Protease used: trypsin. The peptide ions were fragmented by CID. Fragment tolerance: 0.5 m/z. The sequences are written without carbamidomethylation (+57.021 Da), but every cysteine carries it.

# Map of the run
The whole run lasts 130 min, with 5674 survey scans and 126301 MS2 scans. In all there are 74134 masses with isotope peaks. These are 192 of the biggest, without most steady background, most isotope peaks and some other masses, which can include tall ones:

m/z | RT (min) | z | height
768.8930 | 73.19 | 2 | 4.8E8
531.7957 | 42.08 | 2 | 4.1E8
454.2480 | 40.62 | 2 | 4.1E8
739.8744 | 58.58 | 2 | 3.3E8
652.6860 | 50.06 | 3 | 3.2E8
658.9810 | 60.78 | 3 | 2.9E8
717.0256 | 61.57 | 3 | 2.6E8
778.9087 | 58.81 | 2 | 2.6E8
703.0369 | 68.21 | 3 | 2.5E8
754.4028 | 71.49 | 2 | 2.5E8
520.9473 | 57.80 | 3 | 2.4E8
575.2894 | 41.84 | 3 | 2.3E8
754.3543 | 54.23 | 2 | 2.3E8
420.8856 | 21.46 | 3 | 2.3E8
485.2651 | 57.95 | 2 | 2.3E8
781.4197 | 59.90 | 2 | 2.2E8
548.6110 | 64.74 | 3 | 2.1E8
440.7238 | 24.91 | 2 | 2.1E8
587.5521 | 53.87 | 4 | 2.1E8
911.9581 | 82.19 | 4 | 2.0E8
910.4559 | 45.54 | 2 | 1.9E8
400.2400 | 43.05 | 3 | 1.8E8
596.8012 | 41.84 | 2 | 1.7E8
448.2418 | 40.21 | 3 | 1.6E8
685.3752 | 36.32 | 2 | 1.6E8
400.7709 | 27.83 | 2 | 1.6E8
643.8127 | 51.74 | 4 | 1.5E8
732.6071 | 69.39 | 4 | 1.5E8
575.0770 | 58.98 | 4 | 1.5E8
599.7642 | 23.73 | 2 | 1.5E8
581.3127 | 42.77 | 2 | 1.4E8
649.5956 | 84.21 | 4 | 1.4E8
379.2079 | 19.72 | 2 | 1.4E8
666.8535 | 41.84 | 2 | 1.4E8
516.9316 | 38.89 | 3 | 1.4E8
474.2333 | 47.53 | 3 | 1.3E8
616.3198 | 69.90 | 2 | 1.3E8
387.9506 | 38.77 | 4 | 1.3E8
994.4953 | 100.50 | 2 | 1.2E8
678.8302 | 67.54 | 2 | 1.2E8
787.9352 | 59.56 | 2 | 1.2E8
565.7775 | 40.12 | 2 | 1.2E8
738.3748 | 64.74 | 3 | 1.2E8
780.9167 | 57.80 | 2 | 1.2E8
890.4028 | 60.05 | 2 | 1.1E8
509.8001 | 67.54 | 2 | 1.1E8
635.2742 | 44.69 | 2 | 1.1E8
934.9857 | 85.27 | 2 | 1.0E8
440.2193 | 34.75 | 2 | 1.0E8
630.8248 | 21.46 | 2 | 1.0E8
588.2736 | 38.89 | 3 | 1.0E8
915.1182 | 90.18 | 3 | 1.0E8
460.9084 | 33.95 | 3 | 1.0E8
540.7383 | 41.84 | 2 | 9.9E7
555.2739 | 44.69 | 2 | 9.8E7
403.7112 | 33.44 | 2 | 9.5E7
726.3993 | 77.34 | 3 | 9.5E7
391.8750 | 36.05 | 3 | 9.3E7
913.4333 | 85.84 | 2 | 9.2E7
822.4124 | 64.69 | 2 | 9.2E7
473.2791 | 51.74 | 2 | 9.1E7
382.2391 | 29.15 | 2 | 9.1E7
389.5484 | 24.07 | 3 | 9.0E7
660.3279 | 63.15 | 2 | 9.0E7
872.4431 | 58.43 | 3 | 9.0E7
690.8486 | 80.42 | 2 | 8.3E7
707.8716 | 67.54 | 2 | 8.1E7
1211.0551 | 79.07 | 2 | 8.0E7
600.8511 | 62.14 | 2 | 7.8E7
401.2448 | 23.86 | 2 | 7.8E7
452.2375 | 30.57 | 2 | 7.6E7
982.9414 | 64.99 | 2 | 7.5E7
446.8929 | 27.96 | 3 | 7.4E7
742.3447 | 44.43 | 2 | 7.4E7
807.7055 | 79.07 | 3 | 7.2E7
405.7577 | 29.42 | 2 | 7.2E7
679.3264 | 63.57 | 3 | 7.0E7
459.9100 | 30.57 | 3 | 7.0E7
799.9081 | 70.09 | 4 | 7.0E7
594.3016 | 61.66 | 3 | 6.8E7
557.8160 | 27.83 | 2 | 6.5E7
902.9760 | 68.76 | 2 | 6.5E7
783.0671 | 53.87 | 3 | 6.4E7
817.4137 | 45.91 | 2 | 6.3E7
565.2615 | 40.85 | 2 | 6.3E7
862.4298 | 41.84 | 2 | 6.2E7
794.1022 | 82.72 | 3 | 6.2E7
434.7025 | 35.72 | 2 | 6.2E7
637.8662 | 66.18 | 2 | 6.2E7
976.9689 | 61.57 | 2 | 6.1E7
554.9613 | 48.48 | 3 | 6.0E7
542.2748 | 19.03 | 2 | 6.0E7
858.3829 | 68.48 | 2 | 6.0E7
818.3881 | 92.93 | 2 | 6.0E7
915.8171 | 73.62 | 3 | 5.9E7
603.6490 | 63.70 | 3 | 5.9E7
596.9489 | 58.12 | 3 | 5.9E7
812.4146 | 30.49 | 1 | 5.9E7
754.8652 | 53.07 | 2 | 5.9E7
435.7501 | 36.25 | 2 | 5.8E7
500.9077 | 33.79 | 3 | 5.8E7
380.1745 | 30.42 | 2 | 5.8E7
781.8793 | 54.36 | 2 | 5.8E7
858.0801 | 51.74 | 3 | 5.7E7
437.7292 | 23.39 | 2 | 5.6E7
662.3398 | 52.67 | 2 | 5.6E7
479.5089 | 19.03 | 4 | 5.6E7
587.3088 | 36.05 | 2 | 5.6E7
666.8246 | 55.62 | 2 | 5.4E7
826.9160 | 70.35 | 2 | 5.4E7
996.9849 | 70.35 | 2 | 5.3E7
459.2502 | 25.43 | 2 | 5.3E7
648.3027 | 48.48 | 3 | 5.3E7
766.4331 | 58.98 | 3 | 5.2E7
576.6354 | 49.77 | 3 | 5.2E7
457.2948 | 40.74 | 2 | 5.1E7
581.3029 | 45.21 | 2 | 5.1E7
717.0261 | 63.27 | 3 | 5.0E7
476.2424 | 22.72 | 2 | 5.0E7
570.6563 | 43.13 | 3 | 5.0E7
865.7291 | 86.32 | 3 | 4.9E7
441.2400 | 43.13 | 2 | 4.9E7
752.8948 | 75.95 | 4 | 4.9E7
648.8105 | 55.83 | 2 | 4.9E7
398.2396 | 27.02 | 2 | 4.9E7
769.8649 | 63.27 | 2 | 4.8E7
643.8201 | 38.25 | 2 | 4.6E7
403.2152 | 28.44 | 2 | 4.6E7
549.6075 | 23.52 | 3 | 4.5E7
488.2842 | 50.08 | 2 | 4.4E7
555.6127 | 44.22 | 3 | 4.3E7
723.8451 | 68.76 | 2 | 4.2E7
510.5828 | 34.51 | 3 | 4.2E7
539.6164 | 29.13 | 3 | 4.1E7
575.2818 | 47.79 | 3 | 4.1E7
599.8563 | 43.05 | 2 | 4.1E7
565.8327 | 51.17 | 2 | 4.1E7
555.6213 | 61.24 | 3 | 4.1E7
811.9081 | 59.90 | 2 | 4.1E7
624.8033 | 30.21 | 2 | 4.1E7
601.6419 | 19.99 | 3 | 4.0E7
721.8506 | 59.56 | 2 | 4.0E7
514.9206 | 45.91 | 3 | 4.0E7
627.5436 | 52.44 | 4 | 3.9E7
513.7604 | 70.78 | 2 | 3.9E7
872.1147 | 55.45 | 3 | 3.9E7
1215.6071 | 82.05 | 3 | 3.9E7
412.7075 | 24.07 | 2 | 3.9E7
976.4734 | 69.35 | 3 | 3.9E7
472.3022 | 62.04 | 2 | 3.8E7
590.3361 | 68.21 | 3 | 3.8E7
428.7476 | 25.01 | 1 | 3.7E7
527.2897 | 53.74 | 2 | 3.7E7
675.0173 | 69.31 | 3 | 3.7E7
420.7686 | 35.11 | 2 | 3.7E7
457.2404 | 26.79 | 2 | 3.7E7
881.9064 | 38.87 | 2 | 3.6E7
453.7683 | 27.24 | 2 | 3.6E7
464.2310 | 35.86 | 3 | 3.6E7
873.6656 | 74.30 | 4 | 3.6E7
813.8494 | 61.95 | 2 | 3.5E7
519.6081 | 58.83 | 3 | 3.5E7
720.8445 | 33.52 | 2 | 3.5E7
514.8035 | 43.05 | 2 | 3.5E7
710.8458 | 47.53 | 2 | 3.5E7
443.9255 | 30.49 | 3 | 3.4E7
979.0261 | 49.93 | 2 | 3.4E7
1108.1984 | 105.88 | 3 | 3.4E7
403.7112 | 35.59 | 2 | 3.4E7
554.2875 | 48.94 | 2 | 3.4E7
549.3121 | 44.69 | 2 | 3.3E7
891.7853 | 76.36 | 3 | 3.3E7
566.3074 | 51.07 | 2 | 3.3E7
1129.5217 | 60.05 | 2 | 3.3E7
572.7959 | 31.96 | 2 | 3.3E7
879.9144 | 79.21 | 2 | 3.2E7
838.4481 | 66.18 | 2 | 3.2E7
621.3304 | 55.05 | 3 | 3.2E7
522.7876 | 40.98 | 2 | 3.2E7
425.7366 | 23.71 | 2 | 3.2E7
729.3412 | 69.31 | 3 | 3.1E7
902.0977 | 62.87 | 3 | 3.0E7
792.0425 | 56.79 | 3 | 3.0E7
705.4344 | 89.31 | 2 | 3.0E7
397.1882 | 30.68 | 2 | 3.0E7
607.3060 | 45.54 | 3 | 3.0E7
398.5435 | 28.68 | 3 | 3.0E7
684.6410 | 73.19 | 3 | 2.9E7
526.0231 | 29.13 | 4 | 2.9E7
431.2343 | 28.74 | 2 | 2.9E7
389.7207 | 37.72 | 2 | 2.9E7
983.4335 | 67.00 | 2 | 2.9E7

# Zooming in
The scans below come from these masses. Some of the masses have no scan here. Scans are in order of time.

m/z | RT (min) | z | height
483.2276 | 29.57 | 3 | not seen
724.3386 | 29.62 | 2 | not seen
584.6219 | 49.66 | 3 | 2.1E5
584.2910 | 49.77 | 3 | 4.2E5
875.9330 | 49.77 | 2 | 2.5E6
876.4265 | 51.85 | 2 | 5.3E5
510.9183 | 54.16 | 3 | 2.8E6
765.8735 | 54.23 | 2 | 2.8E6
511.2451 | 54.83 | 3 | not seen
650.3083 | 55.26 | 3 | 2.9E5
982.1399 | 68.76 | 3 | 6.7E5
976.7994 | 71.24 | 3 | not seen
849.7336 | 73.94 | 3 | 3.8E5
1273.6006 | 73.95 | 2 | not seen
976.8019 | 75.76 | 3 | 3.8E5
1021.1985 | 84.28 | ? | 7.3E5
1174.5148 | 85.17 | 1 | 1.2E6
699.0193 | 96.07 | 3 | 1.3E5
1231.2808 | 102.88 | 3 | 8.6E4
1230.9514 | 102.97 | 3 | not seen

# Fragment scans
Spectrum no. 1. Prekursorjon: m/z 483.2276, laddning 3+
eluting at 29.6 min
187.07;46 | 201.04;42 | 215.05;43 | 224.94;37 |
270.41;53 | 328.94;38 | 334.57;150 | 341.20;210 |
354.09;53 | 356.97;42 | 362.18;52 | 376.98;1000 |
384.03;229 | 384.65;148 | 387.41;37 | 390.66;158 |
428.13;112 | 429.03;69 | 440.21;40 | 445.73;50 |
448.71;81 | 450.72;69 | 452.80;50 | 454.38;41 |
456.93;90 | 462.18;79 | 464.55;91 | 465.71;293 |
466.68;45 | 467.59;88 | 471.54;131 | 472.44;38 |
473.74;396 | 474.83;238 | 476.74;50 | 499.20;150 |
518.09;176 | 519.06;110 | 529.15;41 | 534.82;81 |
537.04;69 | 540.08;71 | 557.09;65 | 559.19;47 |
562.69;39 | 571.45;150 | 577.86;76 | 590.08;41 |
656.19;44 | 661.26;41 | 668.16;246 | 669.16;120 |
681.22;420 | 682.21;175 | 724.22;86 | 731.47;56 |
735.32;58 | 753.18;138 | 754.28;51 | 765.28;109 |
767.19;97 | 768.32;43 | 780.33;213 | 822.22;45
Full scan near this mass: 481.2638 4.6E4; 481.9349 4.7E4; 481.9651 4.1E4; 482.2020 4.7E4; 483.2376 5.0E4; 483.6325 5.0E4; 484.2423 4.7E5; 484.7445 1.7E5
Top hit: HIDCAAVYQNEK (prob. 95%)
Assigned peaks:
- 334.57: b(6)++
- 341.20: y(5)++
- 384.03: b(7)++
- 390.66: y(6)++
- 465.71: b(8)++
- 518.09: y(4)
- 668.16: b(6)
- 669.16: b(6) iso1
- 681.22: y(5)
- 682.21: y(5) iso1
- 767.19: b(7)
- 768.32: b(7) iso1
- 780.33: y(6)

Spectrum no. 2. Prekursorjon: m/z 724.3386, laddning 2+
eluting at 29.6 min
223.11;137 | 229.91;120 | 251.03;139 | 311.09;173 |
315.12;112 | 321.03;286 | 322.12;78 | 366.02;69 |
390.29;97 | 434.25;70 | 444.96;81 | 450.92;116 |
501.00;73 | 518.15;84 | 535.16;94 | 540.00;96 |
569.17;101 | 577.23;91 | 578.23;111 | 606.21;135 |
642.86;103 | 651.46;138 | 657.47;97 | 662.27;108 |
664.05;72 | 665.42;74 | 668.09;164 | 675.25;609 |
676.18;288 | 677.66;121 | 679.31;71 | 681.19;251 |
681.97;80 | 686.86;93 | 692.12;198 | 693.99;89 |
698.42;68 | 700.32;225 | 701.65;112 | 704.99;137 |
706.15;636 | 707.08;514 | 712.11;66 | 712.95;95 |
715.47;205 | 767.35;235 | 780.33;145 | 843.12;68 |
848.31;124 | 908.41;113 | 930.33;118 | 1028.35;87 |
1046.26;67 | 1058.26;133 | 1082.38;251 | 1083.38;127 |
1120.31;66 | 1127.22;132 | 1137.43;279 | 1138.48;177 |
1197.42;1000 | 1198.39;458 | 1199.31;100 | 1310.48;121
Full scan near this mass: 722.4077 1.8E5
Same neutral mass as scan 1, in a different charge state and at about the same time. Shared peaks include scan 1's b(6), b(7), y(4), y(5) and y(6).
Top hit: HIDCAAVYQNEK (prob. 99%)
Assigned peaks:
- 223.11: a(2)
- 251.03: b(2)
- 366.02: b(3)
- 501.00: y(4)-NH3
- 518.15: y(4)
- 569.17: a(5)
- 664.05: y(5)-NH3
- 668.09: b(6)
- 681.19: y(5)
- 715.47: p-H2O++
- 767.35: b(7)
- 780.33: y(6)
- 930.33: b(8)
- 1058.26: b(9)
- 1082.38: y(9)
- 1083.38: y(9) iso1
- 1197.42: y(10)
- 1198.39: y(10) iso1
- 1310.48: y(11)

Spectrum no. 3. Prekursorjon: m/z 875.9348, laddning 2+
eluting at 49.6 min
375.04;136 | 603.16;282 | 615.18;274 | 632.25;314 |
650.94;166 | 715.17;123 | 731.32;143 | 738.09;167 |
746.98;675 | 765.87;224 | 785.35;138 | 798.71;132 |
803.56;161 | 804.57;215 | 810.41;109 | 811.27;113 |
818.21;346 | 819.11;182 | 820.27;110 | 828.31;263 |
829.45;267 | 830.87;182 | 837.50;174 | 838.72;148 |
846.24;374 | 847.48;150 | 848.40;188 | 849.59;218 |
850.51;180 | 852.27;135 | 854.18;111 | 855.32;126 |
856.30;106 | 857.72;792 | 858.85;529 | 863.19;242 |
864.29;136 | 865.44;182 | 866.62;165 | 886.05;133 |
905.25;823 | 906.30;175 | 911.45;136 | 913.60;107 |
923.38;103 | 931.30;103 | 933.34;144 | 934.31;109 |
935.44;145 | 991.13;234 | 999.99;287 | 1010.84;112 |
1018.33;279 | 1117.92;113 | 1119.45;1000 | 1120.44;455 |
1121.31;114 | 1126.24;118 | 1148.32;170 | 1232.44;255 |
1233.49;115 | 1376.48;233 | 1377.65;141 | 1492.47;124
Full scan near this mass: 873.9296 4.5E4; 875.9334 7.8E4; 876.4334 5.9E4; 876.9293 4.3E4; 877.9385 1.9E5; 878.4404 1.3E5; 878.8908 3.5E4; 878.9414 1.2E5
Top hit: SGNPYITLSSQDINNK (prob. 99%)
Assigned peaks:
- 375.04: y(3)
- 603.16: y(5)
- 615.18: b(6)-NH3
- 632.25: b(6)
- 715.17: b(7)-H2O
- 731.32: y(6)
- 746.98: y(13)++
- 818.21: y(7)
- 819.11: y(7) iso1
- 828.31: b(8)-H2O
- 846.24: b(8)
- 905.25: y(8)
- 906.30: y(8) iso1
- 933.34: b(9)
- 934.31: b(9) iso1
- 1018.33: y(9)
- 1119.45: y(10)
- 1120.44: y(10) iso1
- 1148.32: b(11)
- 1232.44: y(11)
- 1233.49: y(11) iso1
- 1376.48: b(13)
- 1377.65: b(13) iso1
- 1492.47: y(13)

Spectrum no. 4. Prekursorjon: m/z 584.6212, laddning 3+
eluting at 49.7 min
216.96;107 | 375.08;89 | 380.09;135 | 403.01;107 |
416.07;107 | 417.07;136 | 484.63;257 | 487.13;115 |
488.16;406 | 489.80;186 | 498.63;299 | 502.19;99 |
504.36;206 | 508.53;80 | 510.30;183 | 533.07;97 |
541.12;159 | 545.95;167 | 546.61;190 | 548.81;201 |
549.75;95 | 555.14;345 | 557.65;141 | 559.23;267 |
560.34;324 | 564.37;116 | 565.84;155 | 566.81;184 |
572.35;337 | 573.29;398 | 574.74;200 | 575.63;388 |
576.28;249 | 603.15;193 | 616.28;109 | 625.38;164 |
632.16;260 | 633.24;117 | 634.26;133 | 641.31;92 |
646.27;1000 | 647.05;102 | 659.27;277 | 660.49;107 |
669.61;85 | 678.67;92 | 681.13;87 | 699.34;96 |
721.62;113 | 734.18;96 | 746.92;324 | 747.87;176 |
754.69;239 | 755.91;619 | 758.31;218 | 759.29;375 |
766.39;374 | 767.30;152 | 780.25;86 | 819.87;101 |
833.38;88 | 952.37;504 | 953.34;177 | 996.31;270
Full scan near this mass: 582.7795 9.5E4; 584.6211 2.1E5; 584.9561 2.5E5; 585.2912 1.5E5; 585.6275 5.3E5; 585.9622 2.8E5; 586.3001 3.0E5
Top hit: SGN[Deamidated]PYITLSSQDINNK (prob. 50%)
Assigned peaks:
- 375.08: y(3)
- 488.16: y(4)
- 502.19: b(5)-H2O or b(10)-H2O++
- 560.34: y(10)++
- 575.63: b(11)++
- 603.15: y(5)
- 616.28: b(6)-NH3
- 734.18: b(7)

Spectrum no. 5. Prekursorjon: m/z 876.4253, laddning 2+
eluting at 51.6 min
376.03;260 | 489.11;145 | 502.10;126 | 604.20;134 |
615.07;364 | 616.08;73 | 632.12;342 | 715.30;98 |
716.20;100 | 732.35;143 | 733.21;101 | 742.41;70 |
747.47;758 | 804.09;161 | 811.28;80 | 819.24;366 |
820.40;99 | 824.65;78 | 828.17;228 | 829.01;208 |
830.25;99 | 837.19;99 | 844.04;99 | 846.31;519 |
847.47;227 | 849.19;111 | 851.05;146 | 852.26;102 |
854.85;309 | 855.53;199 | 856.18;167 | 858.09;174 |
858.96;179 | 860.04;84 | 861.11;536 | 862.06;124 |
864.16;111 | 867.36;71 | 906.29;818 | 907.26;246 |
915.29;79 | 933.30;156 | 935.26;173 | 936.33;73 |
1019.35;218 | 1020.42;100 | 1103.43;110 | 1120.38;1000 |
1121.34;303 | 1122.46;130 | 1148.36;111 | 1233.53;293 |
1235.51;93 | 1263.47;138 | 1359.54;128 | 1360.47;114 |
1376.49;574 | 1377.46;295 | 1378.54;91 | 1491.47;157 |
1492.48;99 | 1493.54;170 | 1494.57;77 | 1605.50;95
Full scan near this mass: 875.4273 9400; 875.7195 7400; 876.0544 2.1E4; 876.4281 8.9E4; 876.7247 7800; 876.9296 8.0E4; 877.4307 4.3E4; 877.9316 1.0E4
Against scan 3, the neutral mass is about 0.98 Da heavier. The peaks in common include that scan's b(6), b(8), b(9), b(11), b(13) and y(13)++.
Top hit: SGNPYITLSSQDIN[Deamidated]NK (prob. 55%); SGNPYITLSSQDINN[Deamidated]K (prob. 40%)
Same sequence; the site is what is uncertain.
Assigned peaks, assuming the first:
- 376.03: y(3)
- 489.11: y(4)
- 502.10: b(5)-NH3
- 604.20: y(5)
- 615.07: b(6)-NH3
- 616.08: b(6)-NH3 iso1
- 632.12: b(6)
- 715.30: b(7)-H2O
- 716.20: b(7)-NH3
- 732.35: y(6)
- 733.21: b(7)
- 747.47: y(13)++
- 819.24: y(7)
- 820.40: y(7) iso1
- 846.31: b(8)
- 847.47: b(8) iso1
- 867.36: p-H2O++
- 906.29: y(8)
- 907.26: y(8) iso1
- 915.29: b(9)-H2O
- 933.30: b(9)
- 1019.35: y(9)
- 1103.43: y(10)-NH3
- 1120.38: y(10)
- 1121.34: y(10) iso1
- 1148.36: b(11)
- 1233.53: y(11)
- 1263.47: b(12)
- 1359.54: b(13)-NH3
- 1360.47: b(13)-NH3 iso1
- 1376.49: b(13)
- 1377.46: b(13) iso1
- 1491.47: b(14)
- 1492.48: b(14) iso1
- 1493.54: y(13)
- 1494.57: y(13) iso1
- 1605.50: b(15)

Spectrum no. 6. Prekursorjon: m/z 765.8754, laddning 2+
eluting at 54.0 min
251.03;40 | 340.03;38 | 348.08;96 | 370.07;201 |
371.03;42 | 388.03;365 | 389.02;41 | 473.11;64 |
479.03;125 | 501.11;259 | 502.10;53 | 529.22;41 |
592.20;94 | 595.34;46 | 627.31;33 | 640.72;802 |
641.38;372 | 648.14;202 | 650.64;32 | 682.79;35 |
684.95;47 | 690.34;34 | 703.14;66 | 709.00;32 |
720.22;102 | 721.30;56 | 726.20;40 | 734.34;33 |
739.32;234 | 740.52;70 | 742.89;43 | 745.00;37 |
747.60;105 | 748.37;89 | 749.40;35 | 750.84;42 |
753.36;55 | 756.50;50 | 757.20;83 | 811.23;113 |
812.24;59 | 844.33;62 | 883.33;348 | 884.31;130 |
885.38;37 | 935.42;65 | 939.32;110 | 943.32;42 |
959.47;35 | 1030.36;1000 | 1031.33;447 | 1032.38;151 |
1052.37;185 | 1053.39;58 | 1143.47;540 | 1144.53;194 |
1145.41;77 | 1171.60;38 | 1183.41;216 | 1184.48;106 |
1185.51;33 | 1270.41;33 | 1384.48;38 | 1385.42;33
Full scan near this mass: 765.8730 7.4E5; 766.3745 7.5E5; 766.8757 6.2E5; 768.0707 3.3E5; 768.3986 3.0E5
Top hit: SYHIFYQIMSNK (prob. 99%)
Assigned peaks:
- 251.03: b(2)
- 348.08: y(3)
- 370.07: b(3)-H2O
- 388.03: b(3)
- 389.02: b(3) iso1
- 473.11: a(4)
- 479.03: y(4)
- 501.11: b(4)
- 502.10: b(4) iso1
- 592.20: y(5)
- 640.72: y(10)++
- 648.14: b(5)
- 703.14: y(6)-NH3
- 720.22: y(6)
- 721.30: y(6) iso1
- 811.23: b(6)
- 812.24: b(6) iso1
- 883.33: y(7)
- 884.31: y(7) iso1
- 939.32: b(7)
- 1030.36: y(8)
- 1031.33: y(8) iso1
- 1052.37: b(8)
- 1053.39: b(8) iso1
- 1143.47: y(9)
- 1144.53: y(9) iso1
- 1183.41: b(9)
- 1184.48: b(9) iso1
- 1270.41: b(10)
- 1384.48: b(11)
- 1385.42: b(11) iso1

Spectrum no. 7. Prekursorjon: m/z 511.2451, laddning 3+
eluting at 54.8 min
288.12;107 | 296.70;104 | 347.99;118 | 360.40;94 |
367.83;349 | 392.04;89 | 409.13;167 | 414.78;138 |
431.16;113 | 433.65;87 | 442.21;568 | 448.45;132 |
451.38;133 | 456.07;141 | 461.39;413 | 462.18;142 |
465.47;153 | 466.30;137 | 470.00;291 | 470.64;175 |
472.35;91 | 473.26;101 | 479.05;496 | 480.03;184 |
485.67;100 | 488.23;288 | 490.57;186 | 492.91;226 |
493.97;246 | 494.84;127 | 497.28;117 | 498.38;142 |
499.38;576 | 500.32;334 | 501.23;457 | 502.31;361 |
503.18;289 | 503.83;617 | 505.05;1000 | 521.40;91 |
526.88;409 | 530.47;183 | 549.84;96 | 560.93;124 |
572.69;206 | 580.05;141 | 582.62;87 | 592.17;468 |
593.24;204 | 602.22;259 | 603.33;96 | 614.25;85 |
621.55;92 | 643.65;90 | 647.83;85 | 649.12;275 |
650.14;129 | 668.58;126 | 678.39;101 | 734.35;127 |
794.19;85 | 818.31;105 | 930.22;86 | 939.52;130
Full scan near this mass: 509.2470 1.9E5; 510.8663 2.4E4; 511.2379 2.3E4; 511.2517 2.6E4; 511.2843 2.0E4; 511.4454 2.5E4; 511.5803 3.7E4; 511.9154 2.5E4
Top hit: SYHIFYQ[Deamidated]IMSNK (prob. 20%); SYHIFYQIMSN[Deamidated]K (prob. 15%)
Same sequence; the site is what is uncertain.
Assigned peaks, assuming the first:
- 347.99: y(3)
- 470.64: b(7)++
- 479.05: y(4)
- 480.03: y(4) iso1
- 501.23: b(4)
- 505.05: p-H2O+++
- 572.69: y(9)++
- 592.17: y(5)
- 593.24: y(5) iso1

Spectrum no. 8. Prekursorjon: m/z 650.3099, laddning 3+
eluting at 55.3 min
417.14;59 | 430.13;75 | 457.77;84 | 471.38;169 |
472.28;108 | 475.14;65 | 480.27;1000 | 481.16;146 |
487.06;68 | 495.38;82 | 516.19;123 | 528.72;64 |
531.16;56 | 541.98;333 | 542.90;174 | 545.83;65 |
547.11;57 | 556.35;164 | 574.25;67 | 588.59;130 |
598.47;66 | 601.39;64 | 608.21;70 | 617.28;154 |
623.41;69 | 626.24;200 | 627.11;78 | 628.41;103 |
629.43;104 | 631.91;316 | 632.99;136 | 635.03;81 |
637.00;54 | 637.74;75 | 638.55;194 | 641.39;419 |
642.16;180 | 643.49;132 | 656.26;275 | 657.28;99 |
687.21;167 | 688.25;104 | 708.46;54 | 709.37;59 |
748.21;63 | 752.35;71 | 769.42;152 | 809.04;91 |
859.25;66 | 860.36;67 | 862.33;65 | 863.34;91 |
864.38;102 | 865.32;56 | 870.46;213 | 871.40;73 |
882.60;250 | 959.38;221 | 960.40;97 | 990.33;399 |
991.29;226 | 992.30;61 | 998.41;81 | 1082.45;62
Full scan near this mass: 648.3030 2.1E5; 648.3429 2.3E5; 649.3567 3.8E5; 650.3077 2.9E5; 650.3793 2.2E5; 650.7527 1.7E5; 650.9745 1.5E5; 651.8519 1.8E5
Top hit: KDENSIN[Deamidated]GMPNMTVELR (prob. 95%)
Assigned peaks:
- 417.14: y(3)
- 430.13: b(8)++
- 480.27: y(8)++
- 516.19: y(4)
- 545.83: y(9)++
- 601.39: b(11)++
- 617.28: y(5)
- 631.91: y(11)++
- 687.21: b(6)
- 748.21: y(6)
- 859.25: b(8)
- 862.33: y(7)
- 959.38: y(8)
- 960.40: y(8) iso1
- 990.33: b(9)
- 991.29: b(9) iso1

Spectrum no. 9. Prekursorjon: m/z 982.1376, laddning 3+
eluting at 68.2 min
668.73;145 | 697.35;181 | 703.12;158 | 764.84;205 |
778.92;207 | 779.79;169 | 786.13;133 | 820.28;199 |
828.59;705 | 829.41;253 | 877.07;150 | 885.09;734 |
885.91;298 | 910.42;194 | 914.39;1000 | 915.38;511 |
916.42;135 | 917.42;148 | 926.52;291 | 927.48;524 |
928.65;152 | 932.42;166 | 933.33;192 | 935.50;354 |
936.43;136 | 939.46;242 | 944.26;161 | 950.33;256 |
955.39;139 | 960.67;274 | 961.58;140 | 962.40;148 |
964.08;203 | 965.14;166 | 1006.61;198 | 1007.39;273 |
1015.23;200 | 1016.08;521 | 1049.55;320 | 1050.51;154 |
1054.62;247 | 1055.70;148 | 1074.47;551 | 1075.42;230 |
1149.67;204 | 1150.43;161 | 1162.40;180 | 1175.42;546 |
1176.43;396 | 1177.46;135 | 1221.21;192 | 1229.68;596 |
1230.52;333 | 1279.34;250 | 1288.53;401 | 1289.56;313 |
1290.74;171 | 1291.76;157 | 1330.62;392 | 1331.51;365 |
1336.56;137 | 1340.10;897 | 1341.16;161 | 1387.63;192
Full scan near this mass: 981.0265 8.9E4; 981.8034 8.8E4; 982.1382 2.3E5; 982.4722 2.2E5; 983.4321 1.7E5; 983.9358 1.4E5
Top hit: AGHPFM[Oxidation]WN[Deamidated]QHLGYVLTCPSNLGTGLR at M+1 (prob. 70%); AGHPFM[Oxidation]WNEHLGYVLTCPSNLGTGLR at M+1 (prob. 10%)
Assigned peaks, assuming the first:
- 668.73: b(11)++
- 697.35: b(12)++
- 778.92: b(13)++
- 828.59: b(14)++
- 885.09: b(15)++
- 914.39: y(9)
- 915.38: y(9) iso1
- 935.50: b(16)++
- 1074.47: y(10)
- 1075.42: y(10) iso1
- 1175.42: y(11)
- 1176.43: y(11) iso1
- 1221.21: b(21)++
- 1288.53: y(12)
- 1289.56: y(12) iso1
- 1336.56: b(11)
- 1340.10: y(23)++
- 1387.63: y(13)

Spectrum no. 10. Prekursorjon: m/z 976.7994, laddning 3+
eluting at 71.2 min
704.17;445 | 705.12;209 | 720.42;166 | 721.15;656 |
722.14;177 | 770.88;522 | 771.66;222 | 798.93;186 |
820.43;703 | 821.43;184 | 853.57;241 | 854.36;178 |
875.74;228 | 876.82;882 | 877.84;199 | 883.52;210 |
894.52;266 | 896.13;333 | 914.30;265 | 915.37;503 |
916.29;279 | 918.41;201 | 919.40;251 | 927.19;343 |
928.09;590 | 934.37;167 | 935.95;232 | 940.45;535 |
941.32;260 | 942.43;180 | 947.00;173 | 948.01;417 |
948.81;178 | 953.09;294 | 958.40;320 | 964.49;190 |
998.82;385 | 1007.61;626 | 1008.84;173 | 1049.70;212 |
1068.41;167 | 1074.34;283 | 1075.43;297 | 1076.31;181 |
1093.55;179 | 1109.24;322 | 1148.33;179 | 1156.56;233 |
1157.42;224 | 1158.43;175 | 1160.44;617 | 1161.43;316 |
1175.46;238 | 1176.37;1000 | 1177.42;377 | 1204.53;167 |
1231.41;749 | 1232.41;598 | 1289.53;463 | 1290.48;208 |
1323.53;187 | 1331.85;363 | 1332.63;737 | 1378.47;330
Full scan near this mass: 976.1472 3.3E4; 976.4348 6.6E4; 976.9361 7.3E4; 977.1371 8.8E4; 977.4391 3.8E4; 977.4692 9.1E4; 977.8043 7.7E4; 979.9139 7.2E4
Top hit: AGHPFMWN[Deamidated]QHLGYVLTCPSN[Deamidated]LGTGLR (prob. 55%); AGHPFMWNQ[Deamidated]HLGYVLTCPSN[Deamidated]LGTGLR (prob. 25%)
Same sequence; the site is what is uncertain.
Assigned peaks, assuming the first:
- 770.88: b(13)++
- 820.43: b(14)++
- 876.82: b(15)++
- 915.37: y(9)
- 916.29: y(9) iso1
- 927.19: b(16)++
- 934.37: y(24)+++
- 1007.61: b(17)++
- 1075.43: y(10)
- 1076.31: y(10) iso1
- 1176.37: y(11)
- 1177.42: y(11) iso1
- 1289.53: y(12)
- 1290.48: y(12) iso1
- 1332.63: y(23)++

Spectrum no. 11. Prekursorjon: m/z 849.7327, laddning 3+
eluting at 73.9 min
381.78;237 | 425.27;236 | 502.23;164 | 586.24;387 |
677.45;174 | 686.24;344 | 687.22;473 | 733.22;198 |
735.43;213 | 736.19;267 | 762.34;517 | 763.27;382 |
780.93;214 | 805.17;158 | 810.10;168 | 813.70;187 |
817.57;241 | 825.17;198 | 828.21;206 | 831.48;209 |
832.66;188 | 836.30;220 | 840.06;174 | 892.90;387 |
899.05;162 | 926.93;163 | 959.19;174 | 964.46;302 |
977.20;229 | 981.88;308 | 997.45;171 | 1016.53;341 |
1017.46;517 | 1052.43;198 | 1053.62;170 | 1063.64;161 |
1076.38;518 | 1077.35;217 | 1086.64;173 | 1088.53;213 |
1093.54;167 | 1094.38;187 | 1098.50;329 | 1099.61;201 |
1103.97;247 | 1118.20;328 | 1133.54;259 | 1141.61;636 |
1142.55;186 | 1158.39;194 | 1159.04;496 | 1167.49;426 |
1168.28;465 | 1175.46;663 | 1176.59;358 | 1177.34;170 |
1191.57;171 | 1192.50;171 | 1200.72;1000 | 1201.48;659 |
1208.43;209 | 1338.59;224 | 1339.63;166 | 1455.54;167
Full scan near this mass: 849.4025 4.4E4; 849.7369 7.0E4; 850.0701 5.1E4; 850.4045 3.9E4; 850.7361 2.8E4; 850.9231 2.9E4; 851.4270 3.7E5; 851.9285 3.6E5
Top hit: LVEYDIDEVVYDEDSPYQNIK at M+1 (prob. 90%)
Assigned peaks:
- 381.78: y(6)++
- 502.23: y(4)
- 677.45: y(11)-H2O++
- 686.24: y(11)++
- 733.22: b(6)
- 736.19: y(12)++
- 762.34: y(6)
- 892.90: b(15)++
- 964.46: y(8)
- 977.20: b(8)
- 1076.38: b(9)
- 1077.35: b(9) iso1
- 1093.54: y(9)
- 1167.49: y(19)++
- 1175.46: b(10)
- 1176.59: b(10) iso1
- 1191.57: b(20)-H2O++ or y(10)-NH3
- 1200.72: b(20)++
- 1208.43: y(10)
- 1338.59: b(11)
- 1339.63: b(11) iso1

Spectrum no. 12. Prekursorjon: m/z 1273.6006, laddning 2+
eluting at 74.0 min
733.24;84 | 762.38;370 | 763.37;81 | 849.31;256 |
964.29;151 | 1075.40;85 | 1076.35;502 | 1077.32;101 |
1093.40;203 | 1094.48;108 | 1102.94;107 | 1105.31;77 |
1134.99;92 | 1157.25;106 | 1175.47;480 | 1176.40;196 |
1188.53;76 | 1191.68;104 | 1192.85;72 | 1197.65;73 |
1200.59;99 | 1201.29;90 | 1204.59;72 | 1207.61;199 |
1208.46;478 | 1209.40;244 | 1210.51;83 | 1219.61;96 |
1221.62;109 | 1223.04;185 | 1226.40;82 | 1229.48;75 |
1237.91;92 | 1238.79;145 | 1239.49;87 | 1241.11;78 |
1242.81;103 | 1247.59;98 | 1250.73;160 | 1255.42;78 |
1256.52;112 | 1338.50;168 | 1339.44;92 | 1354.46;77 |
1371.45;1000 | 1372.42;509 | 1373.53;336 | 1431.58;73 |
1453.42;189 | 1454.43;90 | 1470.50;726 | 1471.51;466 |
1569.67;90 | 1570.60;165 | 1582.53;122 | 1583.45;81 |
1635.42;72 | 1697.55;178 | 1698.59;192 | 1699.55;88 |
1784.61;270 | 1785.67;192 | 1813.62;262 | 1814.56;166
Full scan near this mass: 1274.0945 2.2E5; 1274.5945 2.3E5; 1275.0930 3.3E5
Top hit: LVEYDIDEVVYDEDSPYQNIK (prob. 99%)
Assigned peaks:
- 733.24: b(6)
- 762.38: y(6)
- 763.37: y(6) iso1
- 849.31: y(7)
- 964.29: y(8)
- 1075.40: y(9)-H2O
- 1076.35: b(9)
- 1077.32: b(9) iso1
- 1093.40: y(9)
- 1094.48: y(9) iso1
- 1102.94: y(18)++
- 1175.47: b(10)
- 1176.40: b(10) iso1
- 1208.46: y(10)
- 1209.40: y(10) iso1
- 1338.50: b(11)
- 1339.44: b(11) iso1
- 1354.46: y(11)-NH3
- 1371.45: y(11)
- 1372.42: y(11) iso1
- 1453.42: b(12) or y(12)-NH3
- 1470.50: y(12)
- 1471.51: y(12) iso1
- 1569.67: y(13)
- 1582.53: b(13)
- 1583.45: b(13) iso1
- 1697.55: b(14)
- 1698.59: y(14)
- 1699.55: y(14) iso1
- 1784.61: b(15)
- 1785.67: b(15) iso1
- 1813.62: y(15)
- 1814.56: y(15) iso1

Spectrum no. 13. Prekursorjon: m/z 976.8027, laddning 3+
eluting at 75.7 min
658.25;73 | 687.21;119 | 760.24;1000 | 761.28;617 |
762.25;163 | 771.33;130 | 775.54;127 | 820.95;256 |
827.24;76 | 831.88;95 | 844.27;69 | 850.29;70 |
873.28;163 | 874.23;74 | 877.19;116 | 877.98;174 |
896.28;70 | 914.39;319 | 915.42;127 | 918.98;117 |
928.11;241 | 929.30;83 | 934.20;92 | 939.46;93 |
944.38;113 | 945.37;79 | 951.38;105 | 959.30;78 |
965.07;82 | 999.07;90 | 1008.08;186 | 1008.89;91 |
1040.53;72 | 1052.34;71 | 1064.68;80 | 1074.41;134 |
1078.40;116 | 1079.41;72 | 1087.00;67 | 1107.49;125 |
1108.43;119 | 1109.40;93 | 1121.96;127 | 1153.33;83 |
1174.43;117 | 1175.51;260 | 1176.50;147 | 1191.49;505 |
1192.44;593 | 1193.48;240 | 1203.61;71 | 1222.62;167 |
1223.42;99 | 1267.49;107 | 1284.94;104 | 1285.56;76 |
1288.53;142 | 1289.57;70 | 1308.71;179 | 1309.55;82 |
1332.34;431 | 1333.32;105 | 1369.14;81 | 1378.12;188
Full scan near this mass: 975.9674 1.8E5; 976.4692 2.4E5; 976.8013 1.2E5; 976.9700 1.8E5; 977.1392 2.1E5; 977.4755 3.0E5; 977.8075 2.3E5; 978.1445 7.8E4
Top hit: AGHPFMWN[Deamidated]Q[Deamidated]HLGYVLTCPSNLGTGLR (prob. 80%)
Assigned peaks:
- 771.33: b(13)++
- 820.95: b(14)++
- 827.24: b(7)
- 914.39: y(9)
- 915.42: y(9) iso1
- 918.98: b(16)-H2O++ or b(25)+++
- 1008.08: b(17)++
- 1074.41: y(10)
- 1175.51: y(11)
- 1176.50: y(11) iso1
- 1288.53: y(12)
- 1289.57: y(12) iso1
- 1332.34: y(23)++

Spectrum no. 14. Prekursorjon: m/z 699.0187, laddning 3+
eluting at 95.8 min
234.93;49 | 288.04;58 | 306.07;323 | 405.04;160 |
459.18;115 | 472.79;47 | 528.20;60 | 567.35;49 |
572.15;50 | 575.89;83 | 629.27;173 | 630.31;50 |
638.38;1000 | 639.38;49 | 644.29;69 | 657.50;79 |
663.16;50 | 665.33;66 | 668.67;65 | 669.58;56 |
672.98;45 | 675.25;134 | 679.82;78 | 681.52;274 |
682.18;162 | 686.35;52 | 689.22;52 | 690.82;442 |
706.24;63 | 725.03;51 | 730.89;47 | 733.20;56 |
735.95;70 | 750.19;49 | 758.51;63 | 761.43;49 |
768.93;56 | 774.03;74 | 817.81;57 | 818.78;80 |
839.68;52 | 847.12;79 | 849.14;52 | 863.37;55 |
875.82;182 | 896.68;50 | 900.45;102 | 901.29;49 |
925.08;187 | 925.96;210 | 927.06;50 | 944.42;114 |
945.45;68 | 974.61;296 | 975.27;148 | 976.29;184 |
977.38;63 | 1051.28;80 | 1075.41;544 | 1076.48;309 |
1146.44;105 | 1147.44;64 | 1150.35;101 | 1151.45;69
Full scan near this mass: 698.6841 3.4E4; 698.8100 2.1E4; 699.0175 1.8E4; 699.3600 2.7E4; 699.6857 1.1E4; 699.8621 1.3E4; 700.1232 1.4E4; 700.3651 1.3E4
Top hit: unidentified

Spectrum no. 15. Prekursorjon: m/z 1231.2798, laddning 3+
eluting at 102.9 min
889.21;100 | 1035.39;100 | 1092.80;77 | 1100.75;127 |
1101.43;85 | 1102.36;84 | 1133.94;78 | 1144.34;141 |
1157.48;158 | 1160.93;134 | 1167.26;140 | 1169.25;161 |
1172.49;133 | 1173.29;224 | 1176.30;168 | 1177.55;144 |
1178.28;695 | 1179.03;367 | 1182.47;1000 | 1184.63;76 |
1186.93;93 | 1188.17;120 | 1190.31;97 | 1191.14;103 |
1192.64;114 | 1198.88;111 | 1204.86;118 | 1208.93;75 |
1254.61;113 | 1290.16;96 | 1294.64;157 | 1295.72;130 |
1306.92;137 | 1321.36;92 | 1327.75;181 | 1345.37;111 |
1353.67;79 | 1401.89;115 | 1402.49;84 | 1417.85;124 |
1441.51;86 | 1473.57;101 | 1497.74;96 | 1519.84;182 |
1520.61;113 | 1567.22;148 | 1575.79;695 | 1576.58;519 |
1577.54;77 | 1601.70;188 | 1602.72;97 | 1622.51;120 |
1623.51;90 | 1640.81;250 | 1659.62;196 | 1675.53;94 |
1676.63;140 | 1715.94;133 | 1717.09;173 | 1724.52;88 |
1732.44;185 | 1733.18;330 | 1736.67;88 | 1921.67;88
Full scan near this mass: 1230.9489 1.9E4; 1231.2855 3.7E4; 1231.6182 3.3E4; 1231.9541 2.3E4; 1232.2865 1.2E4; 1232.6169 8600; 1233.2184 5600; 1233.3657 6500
Top hit: VQLAEPELEQAAHLIQALNNYEDVIHVYDNIE at M+1 (prob. 85%)
Assigned peaks:
- 1035.39: b(19)++
- 1101.43: y(9)
- 1345.37: b(24)++
- 1401.89: b(25)++
- 1519.84: b(27)++
- 1575.79: y(27)++
- 1601.70: b(28)++
- 1715.94: b(30)++
- 1732.44: y(30)++
- 1736.67: y(14)

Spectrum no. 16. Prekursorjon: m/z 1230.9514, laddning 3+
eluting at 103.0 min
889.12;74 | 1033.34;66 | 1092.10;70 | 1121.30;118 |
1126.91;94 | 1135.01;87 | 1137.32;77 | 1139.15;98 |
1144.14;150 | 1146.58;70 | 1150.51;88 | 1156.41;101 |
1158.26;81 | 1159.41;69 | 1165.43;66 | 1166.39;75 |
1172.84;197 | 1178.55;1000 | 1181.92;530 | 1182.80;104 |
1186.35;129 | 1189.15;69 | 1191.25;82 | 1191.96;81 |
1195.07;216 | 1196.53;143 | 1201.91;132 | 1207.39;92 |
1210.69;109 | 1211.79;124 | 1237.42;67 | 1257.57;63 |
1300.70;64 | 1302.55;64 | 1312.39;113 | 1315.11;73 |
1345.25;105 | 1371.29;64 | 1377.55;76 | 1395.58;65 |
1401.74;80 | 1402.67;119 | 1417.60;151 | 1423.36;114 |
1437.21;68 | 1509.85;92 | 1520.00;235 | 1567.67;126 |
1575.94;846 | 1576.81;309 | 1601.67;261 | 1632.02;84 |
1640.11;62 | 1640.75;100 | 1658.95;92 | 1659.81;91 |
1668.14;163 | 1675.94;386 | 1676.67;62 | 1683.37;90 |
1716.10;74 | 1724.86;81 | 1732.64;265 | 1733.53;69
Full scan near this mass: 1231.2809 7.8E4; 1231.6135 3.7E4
Top hit: VQLAEPELEQAAHLIQALNNYEDVIHVYDNIE (prob. 90%)
Assigned peaks:
- 1092.10: b(20)++
- 1181.92: b(31)+++
- 1345.25: b(24)++
- 1401.74: b(25)++
- 1520.00: b(27)++
- 1575.94: y(27)++
- 1601.67: b(28)++
- 1640.75: y(28)++
- 1658.95: b(29)++
- 1675.94: y(29)++
- 1716.10: b(30)++
- 1732.64: y(30)++

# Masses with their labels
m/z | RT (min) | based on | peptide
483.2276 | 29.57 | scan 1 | HIDCAAVYQNEK
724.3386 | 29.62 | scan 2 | HIDCAAVYQNEK
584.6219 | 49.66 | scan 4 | SGN[Deamidated]PYITLSSQDINNK (only a guess)
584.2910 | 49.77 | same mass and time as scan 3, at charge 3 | SGNPYITLSSQDINNK
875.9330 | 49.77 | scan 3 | SGNPYITLSSQDINNK
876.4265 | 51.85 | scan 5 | SGNPYITLSSQDIN[Deamidated]NK (site uncertain)
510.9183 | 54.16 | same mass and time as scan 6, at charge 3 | SYHIFYQIMSNK
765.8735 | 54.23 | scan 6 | SYHIFYQIMSNK
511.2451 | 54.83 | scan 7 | SYHIFYQ[Deamidated]IMSNK (only a guess)
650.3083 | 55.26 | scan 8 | KDENSIN[Deamidated]GMPNMTVELR
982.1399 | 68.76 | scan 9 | AGHPFM[Oxidation]WN[Deamidated]QHLGYVLTCPSNLGTGLR at M+1 (uncertain)
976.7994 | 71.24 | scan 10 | AGHPFMWN[Deamidated]QHLGYVLTCPSN[Deamidated]LGTGLR (uncertain)
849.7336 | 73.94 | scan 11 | LVEYDIDEVVYDEDSPYQNIK at M+1
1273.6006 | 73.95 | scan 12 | LVEYDIDEVVYDEDSPYQNIK
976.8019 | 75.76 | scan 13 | AGHPFMWN[Deamidated]Q[Deamidated]HLGYVLTCPSNLGTGLR (uncertain)
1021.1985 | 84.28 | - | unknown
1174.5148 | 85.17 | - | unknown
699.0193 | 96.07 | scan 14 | unknown
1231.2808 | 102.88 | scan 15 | VQLAEPELEQAAHLIQALNNYEDVIHVYDNIE at M+1
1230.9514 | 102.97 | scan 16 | VQLAEPELEQAAHLIQALNNYEDVIHVYDNIE